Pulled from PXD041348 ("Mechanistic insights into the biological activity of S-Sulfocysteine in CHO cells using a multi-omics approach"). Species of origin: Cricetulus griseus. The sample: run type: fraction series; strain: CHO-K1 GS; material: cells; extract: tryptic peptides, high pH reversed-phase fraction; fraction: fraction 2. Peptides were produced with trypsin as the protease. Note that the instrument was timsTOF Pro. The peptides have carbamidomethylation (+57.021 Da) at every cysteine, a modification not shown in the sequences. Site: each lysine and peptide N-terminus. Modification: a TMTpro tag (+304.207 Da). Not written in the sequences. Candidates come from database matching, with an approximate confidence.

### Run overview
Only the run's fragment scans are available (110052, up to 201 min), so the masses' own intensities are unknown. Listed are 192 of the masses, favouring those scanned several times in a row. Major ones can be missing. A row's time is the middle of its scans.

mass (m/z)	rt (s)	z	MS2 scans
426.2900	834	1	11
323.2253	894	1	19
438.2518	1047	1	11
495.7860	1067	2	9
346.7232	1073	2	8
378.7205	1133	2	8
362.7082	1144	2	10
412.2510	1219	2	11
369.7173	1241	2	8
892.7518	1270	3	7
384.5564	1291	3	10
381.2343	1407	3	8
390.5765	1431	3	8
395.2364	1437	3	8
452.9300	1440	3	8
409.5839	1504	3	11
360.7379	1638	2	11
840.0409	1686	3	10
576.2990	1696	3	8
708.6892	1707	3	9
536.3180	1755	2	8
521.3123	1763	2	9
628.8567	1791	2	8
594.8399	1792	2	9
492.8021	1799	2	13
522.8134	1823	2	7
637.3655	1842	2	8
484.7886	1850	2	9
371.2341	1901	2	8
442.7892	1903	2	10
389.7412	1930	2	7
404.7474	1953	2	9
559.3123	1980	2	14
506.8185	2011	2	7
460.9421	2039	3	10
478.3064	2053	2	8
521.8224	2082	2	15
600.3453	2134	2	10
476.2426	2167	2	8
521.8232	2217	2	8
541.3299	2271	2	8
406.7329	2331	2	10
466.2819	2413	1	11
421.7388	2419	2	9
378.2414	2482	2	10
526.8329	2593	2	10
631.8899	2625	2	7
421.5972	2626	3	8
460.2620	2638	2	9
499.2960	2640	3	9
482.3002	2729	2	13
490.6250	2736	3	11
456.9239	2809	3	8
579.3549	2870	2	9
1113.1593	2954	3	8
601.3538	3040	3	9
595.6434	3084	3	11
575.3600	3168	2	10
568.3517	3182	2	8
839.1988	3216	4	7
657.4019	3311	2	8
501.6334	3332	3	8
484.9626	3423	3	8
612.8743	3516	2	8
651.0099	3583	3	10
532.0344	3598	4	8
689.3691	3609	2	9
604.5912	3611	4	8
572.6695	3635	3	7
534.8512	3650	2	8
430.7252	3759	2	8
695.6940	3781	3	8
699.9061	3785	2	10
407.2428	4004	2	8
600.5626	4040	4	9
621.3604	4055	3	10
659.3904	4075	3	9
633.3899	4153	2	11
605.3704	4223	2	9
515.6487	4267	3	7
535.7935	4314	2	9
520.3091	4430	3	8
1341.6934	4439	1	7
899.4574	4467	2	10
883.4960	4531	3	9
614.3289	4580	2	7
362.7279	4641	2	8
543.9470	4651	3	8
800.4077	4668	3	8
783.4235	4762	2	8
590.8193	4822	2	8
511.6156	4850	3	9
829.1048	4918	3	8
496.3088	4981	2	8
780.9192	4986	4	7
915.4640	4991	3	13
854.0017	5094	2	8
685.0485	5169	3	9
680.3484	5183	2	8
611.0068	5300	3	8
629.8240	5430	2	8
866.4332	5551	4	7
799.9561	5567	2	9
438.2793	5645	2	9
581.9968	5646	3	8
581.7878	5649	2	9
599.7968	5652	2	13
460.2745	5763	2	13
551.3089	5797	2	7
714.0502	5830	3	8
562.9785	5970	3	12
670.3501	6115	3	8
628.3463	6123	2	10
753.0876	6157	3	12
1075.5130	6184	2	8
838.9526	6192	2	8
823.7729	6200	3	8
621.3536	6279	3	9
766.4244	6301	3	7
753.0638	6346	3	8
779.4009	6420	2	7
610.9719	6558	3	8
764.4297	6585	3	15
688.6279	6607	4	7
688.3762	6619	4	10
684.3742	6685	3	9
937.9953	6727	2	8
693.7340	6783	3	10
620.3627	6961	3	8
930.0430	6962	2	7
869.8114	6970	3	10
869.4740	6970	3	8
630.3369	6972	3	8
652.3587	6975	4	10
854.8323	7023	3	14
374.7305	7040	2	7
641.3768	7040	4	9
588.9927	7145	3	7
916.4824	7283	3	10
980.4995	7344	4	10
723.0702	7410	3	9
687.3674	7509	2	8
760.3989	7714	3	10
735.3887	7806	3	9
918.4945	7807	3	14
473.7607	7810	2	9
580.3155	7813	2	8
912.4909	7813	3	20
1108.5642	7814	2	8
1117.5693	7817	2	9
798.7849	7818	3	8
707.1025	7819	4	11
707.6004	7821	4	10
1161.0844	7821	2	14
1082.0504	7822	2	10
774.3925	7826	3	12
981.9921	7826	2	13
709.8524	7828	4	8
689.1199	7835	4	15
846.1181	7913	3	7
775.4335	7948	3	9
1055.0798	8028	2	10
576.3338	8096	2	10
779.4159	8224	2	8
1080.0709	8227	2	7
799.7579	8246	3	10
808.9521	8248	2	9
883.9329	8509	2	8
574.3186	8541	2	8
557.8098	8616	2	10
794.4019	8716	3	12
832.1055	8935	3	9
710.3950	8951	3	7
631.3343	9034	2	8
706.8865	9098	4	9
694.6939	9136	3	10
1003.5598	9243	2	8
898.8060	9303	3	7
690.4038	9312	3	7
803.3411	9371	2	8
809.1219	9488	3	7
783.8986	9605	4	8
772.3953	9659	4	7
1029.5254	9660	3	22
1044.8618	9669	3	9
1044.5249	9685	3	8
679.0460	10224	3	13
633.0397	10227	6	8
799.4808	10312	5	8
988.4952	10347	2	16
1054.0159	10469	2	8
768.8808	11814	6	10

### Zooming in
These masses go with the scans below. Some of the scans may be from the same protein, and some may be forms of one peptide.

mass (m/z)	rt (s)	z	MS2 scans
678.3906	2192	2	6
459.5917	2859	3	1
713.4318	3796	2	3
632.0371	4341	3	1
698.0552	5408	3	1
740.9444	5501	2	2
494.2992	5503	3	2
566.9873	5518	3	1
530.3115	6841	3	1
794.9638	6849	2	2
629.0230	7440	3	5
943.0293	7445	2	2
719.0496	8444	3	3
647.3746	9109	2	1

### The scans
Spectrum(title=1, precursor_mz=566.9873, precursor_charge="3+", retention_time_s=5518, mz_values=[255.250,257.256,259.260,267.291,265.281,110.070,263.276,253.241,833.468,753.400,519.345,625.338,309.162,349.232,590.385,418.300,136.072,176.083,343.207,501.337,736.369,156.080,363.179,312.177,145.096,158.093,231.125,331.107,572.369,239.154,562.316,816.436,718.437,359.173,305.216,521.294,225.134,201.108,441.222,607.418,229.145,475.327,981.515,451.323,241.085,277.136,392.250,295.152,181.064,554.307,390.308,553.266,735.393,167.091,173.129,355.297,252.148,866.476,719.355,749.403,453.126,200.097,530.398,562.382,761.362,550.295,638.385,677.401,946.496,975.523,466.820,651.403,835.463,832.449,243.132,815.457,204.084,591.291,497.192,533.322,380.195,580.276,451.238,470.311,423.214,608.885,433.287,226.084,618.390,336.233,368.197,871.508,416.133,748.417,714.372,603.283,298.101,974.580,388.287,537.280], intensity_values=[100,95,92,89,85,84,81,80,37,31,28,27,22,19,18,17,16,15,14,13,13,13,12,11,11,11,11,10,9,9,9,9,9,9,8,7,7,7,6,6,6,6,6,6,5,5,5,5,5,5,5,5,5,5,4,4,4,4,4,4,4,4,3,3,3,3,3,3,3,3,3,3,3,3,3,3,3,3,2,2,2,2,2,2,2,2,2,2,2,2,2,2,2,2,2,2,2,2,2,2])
Peak identities: 312.18: y2 +HR; 441.22: y3 +E; 554.31: y4 +I; 625.34: y5 +A; 753.40: y6 +Q; 866.48: y7 +I; 981.52: y8 +D; 418.30: b1 +L; 519.35: b2 +T; 590.39: b3 +A; 718.44: b4 +Q; 833.47: b5 +D; 158.09: y1-NH3; 295.15: y2-NH3; 423.21: y3-H2O; 537.28: y4-NH3; 735.39: y6-H2O; 736.37: y6-NH3; 368.20: y6-H2O²⁺; 501.34: b2-H2O; 572.37: b3-H2O; 815.46: b5-H2O; 816.44: b5-NH3; 390.31: a1; 562.38: a3; 380.20: IEH internal; 110.07: H immonium; 305.22: tag ion
Candidate: LTAQDIQAIEHR
Confidence in the match: 0.99
From: Peroxisome assembly protein 12 (Pex12, G3I8C0)

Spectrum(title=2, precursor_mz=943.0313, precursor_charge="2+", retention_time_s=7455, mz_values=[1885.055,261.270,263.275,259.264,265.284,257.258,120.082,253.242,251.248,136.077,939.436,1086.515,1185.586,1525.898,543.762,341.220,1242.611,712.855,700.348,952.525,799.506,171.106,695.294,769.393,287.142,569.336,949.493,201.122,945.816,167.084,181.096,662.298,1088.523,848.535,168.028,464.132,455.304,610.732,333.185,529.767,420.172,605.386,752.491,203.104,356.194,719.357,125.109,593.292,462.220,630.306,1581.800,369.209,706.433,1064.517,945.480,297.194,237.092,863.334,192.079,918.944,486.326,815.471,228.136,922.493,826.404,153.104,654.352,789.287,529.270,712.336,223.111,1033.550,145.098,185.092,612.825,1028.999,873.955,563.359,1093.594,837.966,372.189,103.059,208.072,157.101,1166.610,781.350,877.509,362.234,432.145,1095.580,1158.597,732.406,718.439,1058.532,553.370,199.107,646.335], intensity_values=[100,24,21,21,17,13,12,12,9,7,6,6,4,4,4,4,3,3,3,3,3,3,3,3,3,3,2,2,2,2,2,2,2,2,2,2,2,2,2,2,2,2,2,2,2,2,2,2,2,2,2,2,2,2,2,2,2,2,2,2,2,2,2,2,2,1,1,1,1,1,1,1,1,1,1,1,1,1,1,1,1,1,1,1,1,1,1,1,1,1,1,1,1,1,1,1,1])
Peak identities: 605.39: y3 +PGK; 1166.61: b7; 1885.06: precursor; 136.08: Y immonium
Candidate: EVYELLDNPGK
Confidence in the match: 0.60
From: Bifunctional phosphoribosylaminoimidazole carboxylase/phosphoribosylaminoimidazole succinocarboxamide synthetase (PAICS, M1RNR0), if the peptide is right

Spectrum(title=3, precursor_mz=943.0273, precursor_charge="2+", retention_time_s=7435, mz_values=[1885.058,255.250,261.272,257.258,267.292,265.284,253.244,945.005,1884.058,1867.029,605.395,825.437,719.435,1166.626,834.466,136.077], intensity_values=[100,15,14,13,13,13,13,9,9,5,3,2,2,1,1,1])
Peak identities: 605.40: y3 +PGK; 719.44: y4 +N; 834.47: y5 +D; 825.44: b4; 1166.63: b7 +LLD; 1885.06: precursor; 136.08: Y immonium
Candidate: EVYELLDNPGK
Confidence in the match: 0.90
From: Bifunctional phosphoribosylaminoimidazole carboxylase/phosphoribosylaminoimidazole succinocarboxamide synthetase (PAICS, M1RNR0)

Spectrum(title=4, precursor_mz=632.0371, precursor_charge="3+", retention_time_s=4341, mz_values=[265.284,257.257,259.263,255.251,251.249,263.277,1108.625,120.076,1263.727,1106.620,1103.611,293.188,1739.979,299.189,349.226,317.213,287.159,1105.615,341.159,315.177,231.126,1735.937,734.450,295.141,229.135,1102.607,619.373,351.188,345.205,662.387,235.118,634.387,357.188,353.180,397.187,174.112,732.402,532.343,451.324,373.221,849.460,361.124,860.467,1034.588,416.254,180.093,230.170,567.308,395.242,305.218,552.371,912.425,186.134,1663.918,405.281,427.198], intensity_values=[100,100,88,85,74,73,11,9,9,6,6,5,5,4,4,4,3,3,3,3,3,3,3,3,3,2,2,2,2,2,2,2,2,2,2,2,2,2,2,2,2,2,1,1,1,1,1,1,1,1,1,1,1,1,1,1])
Peak identities: no assignments
Candidate: no peptide assigned

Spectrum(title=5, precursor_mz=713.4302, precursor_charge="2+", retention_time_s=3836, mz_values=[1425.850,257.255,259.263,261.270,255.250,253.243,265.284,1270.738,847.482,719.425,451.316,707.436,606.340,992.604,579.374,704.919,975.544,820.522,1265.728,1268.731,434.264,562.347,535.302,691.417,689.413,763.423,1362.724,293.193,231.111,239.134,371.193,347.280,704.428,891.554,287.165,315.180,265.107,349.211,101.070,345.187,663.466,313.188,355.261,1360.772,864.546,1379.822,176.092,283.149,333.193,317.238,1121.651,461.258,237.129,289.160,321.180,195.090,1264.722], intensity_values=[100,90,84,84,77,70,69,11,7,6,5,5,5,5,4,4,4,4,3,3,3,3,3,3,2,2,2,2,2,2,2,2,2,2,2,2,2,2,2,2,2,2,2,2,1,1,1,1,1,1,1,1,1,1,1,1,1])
Peak identities: 451.32: y1 +K; 579.37: y2 +Q; 707.44: y3 +Q; 820.52: y4 +L; 891.55: y5 +A; 992.60: y6 +T; 535.30: b2 +ET; 606.34: b3 +A; 719.43: b4 +L; 847.48: b5 +Q; 975.54: b6 +Q; 562.35: y2-NH3; 704.43: precursor-H2O²⁺; 704.92: precursor-NH3²⁺; 1425.85: precursor; 101.07: Q immonium
Candidate: ETALQQK
Confidence in the match: 0.90
From: Signal transducer and activator of transcription (LOC100755571, G3HLW8)

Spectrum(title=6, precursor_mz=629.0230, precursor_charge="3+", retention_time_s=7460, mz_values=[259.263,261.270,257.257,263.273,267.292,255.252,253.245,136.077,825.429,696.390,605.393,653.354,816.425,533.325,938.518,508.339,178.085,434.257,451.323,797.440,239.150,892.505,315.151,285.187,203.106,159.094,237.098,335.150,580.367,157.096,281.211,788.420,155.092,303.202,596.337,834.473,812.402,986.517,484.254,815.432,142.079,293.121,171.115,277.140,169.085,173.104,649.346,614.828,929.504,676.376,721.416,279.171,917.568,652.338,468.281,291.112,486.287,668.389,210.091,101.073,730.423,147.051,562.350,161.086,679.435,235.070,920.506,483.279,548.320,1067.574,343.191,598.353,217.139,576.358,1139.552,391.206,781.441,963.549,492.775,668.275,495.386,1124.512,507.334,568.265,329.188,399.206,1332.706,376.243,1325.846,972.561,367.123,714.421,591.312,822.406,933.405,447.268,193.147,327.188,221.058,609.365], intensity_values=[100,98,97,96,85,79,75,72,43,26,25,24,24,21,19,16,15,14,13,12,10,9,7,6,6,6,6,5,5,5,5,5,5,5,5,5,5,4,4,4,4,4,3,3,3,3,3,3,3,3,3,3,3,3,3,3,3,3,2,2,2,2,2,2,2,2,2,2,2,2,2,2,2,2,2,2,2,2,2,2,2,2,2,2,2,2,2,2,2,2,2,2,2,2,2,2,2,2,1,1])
The same neutral mass as scan 3, at another charge and at about the same time. Shared peaks include scan 3's b4, y3 and y5.
Peak identities: 451.32: y1 +K; 508.34: y2 +G; 605.39: y3 +P; 303.20: y3²⁺; 834.47: y5 +DN; 434.26: b1 +E; 533.33: b2 +V; 696.39: b3 +Y; 825.43: b4 +E; 938.52: b5 +L; 920.51: b5-H2O; 668.39: a3; 797.44: a4; 136.08: Y immonium
Candidate: EVYELLDNPGK
Confidence in the match: 0.99
From: Bifunctional phosphoribosylaminoimidazole carboxylase/phosphoribosylaminoimidazole succinocarboxamide synthetase (PAICS, M1RNR0)

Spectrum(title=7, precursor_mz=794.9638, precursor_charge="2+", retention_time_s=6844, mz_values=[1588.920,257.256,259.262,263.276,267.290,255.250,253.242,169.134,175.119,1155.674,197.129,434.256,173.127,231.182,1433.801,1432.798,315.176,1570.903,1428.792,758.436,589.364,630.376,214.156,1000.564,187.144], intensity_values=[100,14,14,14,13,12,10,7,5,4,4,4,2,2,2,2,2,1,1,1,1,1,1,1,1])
Peak identities: 175.12: y1 +R; 589.36: y5; 1155.67: y10; 434.26: b1 +E; 630.38: b3 +PV; 758.44: b4 +Q; 1000.56: b6 +LE; 1588.92: precursor
Candidate: EPVQLETLSIR
Confidence in the match: 0.90
From: Small nuclear ribonucleoprotein Sm D1 (Snrpd1, A0A8C2MQG7)

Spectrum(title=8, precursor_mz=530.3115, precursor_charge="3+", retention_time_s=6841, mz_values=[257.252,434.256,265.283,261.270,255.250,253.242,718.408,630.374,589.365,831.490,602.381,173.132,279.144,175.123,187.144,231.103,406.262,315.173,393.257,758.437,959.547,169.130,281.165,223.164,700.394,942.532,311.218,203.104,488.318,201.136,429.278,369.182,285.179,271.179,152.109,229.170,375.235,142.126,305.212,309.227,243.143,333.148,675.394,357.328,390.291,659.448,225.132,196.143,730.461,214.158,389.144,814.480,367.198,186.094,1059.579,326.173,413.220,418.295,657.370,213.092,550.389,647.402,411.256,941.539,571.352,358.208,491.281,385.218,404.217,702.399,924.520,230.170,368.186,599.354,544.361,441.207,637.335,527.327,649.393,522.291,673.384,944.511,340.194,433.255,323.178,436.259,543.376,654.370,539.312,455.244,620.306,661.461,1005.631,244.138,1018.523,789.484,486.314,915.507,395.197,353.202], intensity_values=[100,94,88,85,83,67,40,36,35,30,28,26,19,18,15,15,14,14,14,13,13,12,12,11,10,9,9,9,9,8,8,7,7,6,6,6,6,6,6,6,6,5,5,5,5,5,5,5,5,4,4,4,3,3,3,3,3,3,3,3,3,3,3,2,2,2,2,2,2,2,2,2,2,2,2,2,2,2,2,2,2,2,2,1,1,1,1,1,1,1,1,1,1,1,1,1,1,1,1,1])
The same neutral mass as scan 7, in a different charge state and at about the same time. Recurring here: that scan's b1, b3, b4 and y5.
Peak identities: 375.24: y3 +SIR; 488.32: y4 +L; 589.37: y5 +T; 718.41: y6 +E; 831.49: y7 +L; 959.55: y8 +Q; 434.26: b1 +E; 630.37: b3 +PV; 758.44: b4 +Q; 271.18: y2-NH3; 358.21: y3-NH3; 571.35: y5-H2O; 700.39: y6-H2O; 941.54: y8-H2O; 942.53: y8-NH3; 406.26: a1; 602.38: a3; 305.21: tag ion
Candidate: EPVQLETLSIR
Confidence in the match: 0.99
From: Small nuclear ribonucleoprotein Sm D1 (Snrpd1, A0A8C2MQG7)

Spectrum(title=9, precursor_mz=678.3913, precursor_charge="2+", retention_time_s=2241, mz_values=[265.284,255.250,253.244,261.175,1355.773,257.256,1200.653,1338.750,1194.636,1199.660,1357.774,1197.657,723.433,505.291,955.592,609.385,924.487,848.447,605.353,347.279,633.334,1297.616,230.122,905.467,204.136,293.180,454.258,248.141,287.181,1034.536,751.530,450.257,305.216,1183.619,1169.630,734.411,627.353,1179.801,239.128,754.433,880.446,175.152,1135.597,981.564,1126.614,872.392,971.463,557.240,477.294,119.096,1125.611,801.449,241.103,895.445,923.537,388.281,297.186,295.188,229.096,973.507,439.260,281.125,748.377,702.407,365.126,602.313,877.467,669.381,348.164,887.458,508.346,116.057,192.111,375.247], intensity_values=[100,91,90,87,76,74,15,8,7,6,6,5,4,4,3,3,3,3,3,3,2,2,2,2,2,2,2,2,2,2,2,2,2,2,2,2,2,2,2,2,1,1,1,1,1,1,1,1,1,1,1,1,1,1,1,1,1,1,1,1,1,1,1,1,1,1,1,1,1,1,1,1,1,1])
Peak identities: 508.35: y2 +GK; 609.39: y3 +T; 723.43: y4 +N; 505.29: b2 +AE; 848.45: b5 +QNT; 905.47: b6 +G; 887.46: b6-H2O; 477.29: a2; 605.35: a3; 877.47: a6; 669.38: precursor-H2O²⁺; 1355.77: precursor; 305.22: tag ion
Candidate: AEQNTGK
Confidence in the match: 0.70
From: ESF1 homolog isoform X3 (Esf1, A0A9J7JV48), if the peptide is right

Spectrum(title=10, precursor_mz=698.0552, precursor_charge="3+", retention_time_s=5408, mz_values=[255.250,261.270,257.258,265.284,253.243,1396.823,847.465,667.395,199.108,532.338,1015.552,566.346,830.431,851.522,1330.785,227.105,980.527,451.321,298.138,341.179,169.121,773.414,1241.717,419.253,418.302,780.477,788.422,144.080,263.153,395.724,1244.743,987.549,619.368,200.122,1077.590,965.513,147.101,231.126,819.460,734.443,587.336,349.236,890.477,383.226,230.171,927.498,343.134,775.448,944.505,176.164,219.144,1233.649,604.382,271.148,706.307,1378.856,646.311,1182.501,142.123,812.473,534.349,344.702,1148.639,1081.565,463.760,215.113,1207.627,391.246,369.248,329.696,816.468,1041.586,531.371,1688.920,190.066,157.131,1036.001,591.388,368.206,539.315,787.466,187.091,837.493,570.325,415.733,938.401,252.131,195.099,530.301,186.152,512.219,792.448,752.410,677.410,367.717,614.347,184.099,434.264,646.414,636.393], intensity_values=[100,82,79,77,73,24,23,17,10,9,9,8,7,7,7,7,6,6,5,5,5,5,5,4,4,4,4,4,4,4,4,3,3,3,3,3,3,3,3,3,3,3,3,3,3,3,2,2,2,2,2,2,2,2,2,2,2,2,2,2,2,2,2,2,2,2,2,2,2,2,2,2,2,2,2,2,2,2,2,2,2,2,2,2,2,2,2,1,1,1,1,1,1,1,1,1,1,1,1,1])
Peak identities: no assignments
Candidate: none found

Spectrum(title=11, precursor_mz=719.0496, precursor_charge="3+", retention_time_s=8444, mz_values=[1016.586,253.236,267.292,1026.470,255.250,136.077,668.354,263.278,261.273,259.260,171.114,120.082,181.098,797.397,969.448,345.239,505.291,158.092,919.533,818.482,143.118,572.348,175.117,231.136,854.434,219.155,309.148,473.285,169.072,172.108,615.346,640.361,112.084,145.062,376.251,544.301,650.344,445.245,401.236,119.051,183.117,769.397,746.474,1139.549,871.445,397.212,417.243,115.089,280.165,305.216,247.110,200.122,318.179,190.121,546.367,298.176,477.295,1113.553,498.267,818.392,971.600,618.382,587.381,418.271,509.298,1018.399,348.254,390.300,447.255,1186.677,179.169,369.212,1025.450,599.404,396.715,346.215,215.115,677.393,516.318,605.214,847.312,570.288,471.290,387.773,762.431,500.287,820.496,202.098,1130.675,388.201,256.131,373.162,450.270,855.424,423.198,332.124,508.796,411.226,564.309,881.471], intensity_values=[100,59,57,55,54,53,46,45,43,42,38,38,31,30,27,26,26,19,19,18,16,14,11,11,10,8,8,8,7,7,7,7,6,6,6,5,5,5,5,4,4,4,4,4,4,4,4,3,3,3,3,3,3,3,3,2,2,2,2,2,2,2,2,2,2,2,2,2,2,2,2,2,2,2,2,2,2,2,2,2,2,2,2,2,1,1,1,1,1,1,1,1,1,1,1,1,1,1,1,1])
Peak identities: 175.12: y1 +R; 473.29: y5; 572.35: y6 +V; 818.48: y8 +VF; 919.53: y9 +T; 1016.59: y10 +P; 508.80: y10²⁺; 1186.68: y12 +GI; 376.25: b1 +A; 505.29: b2 +E; 668.35: b3 +Y; 797.40: b4 +E; 969.45: b6 +GD; 1026.47: b7 +G; 1139.55: b8 +I; 158.09: y1-NH3; 215.12: y2-NH3; 401.24: y8-NH3²⁺; 500.29: y10-NH3²⁺; 650.34: b3-H2O; 348.25: a1; 477.30: a2; 640.36: a3; 769.40: a4; 143.12: GI-CO internal; 171.11: GI internal; 280.17: PTV-H2O internal; 298.18: PTV internal; 318.18: FVA internal; 369.21: GIPT internal; 445.25: PTVF internal; 447.26: TVFV internal; 615.35: PTVFVA internal; 120.08: F immonium; 136.08: Y immonium; 305.22: tag ion
Candidate: AEYEGDGIPTVFVAVAGR
Confidence in the match: 0.99
From: Bifunctional phosphoribosylaminoimidazole carboxylase/phosphoribosylaminoimidazole succinocarboxamide synthetase (PAICS, M1RNR0)

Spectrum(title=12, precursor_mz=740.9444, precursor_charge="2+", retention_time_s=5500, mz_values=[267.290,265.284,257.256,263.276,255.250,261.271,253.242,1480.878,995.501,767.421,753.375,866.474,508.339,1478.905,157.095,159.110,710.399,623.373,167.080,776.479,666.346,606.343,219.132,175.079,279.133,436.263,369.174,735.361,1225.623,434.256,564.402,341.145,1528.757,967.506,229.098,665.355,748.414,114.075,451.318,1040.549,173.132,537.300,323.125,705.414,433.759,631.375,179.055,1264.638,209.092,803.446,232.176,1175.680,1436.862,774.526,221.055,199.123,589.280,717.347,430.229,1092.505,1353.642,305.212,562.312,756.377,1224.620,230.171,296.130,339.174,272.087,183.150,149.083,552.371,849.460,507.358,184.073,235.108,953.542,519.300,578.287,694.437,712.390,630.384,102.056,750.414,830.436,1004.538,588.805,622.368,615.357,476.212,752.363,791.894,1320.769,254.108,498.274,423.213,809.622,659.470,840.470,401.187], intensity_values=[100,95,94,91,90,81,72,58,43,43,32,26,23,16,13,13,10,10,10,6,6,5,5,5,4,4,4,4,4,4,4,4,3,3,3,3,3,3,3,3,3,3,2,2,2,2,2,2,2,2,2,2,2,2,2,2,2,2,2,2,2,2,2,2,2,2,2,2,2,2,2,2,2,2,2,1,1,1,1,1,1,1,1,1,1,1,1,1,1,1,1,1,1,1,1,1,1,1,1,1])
Peak identities: 451.32: y1 +K; 564.40: y2 +L; 776.48: y4 +PD; 434.26: b1 +E; 606.34: b3 +AT; 705.41: b4 +V; 1480.88: precursor; 102.06: E immonium; 305.21: tag ion
Candidate: EATVPDLK
Confidence in the match: 0.90
From: Iodotyrosine deiodinase 1 (Iyd, G3GU08)

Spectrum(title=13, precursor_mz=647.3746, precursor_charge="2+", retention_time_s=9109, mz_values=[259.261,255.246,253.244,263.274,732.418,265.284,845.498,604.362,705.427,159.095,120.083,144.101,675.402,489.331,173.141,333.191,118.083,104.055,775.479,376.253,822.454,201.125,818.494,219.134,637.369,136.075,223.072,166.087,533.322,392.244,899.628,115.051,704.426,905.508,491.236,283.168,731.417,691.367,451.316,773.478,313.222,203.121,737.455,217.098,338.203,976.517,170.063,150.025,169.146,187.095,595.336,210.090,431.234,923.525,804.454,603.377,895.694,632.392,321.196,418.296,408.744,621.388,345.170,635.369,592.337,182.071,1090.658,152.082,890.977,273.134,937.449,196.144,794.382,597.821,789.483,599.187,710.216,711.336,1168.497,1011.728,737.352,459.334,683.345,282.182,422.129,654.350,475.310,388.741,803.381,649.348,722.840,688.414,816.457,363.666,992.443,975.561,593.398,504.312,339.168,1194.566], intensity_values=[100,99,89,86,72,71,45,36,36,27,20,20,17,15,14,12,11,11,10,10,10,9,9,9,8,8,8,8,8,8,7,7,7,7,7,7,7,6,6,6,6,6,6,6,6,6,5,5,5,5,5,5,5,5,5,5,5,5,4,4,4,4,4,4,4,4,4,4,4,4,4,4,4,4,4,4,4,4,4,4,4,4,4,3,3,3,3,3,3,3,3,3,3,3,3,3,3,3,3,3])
Peak identities: 219.13: y2 +TV; 376.25: b1 +A; 489.33: b2 +L; 604.36: b3 +D; 732.42: b4 +Q; 845.50: b5 +I; 201.13: y2-H2O; 431.23: y4-H2O; 704.43: a4; 104.06: M immonium
Candidate: ALDQIMVTV
Confidence in the match: 0.95
From: Iodotyrosine deiodinase 1 (Iyd, G3GU08)

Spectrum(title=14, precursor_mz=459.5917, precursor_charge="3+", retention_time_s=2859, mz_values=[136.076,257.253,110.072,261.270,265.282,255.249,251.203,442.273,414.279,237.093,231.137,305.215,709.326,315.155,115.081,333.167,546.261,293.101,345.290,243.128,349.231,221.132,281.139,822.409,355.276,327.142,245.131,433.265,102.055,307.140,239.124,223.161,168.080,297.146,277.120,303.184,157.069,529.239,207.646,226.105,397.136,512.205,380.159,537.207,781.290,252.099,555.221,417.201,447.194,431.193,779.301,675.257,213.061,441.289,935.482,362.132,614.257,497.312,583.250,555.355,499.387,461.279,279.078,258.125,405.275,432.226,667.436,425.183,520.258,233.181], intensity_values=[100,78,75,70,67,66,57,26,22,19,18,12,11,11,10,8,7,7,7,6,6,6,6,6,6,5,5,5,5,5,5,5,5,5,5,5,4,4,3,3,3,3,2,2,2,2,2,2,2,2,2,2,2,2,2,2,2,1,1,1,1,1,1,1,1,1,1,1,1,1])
Peak identities: 432.23: y3 +EQR; 546.26: y4 +N; 709.33: y5 +Y; 822.41: y6 +L; 935.48: y7 +I; 442.27: b1 +H; 555.36: b2 +I; 529.24: y4-NH3; 414.28: a1; 102.06: E immonium; 110.07: H immonium; 136.08: Y immonium; 305.22: tag ion
Candidate: HILYNEQR
Confidence in the match: 0.98
From: Signal transducer and activator of transcription (LOC100755571, G3HLW8)

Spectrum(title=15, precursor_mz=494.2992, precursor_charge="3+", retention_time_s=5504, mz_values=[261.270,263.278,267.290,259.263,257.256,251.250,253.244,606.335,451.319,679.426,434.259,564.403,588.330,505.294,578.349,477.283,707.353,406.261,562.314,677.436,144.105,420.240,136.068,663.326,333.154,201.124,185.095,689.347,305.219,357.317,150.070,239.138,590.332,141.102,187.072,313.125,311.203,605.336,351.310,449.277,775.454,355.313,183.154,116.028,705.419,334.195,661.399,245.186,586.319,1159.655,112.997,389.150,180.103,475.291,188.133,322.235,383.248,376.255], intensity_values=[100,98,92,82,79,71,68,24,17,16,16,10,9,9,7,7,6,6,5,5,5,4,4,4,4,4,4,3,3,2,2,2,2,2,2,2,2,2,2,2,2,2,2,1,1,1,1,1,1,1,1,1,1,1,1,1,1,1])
The same neutral mass as scan 12, in a different charge state and at about the same time. The peaks in common include scan 12's b1, b3, b4, y1 and y2.
Peak identities: 451.32: y1 +K; 564.40: y2 +L; 679.43: y3 +D; 434.26: b1 +E; 505.29: b2 +A; 606.34: b3 +T; 705.42: b4 +V; 588.33: b3-H2O; 406.26: a1; 578.35: a3
Candidate: EATVPDLK
Confidence in the match: 0.90
From: Iodotyrosine deiodinase 1 (Iyd, G3GU08)

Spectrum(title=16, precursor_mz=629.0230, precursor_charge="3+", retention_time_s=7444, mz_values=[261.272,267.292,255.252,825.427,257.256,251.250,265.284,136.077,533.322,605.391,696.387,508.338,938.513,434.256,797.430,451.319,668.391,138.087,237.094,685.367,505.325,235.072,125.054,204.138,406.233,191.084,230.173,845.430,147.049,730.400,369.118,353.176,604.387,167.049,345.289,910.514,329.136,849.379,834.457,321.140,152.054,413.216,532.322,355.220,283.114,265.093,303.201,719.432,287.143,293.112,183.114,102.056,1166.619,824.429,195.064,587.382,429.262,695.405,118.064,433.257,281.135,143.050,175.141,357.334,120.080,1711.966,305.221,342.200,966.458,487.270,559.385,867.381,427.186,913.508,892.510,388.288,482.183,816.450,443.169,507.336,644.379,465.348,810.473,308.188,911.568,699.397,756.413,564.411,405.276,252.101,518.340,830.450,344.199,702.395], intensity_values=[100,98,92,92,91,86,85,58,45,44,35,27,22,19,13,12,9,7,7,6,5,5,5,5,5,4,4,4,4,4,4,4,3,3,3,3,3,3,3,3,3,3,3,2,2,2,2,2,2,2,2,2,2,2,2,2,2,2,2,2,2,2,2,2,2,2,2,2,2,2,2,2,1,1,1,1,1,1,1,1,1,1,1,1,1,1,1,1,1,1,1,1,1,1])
The same precursor as scan 6 and at about the same time. Shared peaks include scan 6's b3, b4, b5, y1, y2, y3, y3²⁺ and y5.
Peak identities: 451.32: y1 +K; 508.34: y2 +G; 605.39: y3 +P; 303.20: y3²⁺; 719.43: y4 +N; 834.46: y5 +D; 434.26: b1 +E; 533.32: b2 +V; 696.39: b3 +Y; 825.43: b4 +E; 938.51: b5 +L; 1166.62: b7 +LD; 587.38: y3-H2O; 816.45: y5-H2O; 505.33: a2; 668.39: a3; 797.43: a4; 910.51: a5; 342.20: LLD internal; 102.06: E immonium; 136.08: Y immonium
Candidate: EVYELLDNPGK
Confidence in the match: 0.99
From: Bifunctional phosphoribosylaminoimidazole carboxylase/phosphoribosylaminoimidazole succinocarboxamide synthetase (PAICS, M1RNR0)

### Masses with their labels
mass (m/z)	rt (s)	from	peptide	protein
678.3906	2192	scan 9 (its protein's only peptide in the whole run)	AEQNTGK (uncertain)	Esf1, if the peptide is right (rests on one peptide)
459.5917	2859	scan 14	HILYNEQR	Signal transducer and activator of transcription (G3HLW8)
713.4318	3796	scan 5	ETALQQK	Signal transducer and activator of transcription (G3HLW8)
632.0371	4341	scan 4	unassigned	-
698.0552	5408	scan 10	unassigned	-
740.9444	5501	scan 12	EATVPDLK	Iyd
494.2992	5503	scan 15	EATVPDLK	Iyd
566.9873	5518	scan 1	LTAQDIQAIEHR	Pex12
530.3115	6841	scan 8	EPVQLETLSIR	Snrpd1
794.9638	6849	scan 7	EPVQLETLSIR	Snrpd1
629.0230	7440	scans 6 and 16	EVYELLDNPGK	PAICS
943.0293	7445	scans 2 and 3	EVYELLDNPGK	PAICS
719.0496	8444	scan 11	AEYEGDGIPTVFVAVAGR	PAICS
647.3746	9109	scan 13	ALDQIMVTV	Iyd

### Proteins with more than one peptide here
- Scans 3, 6, 11 and 16: 2 peptides of Bifunctional phosphoribosylaminoimidazole carboxylase/phosphoribosylaminoimidazole succinocarboxamide synthetase (PAICS, M1RNR0). These scans cover residues 20-30 and 314-331 of its 425 residues. Scan 2 may belong here too.
- Scans 5 and 14: 2 peptides of Signal transducer and activator of transcription (LOC100755571, G3HLW8). These scans cover residues 111-118 and 201-207 of its 793 residues.
- Scans 12, 13 and 15: 2 peptides of Iodotyrosine deiodinase 1 (Iyd, G3GU08). These scans cover residues 267-274 and 277-285 of its 285 residues.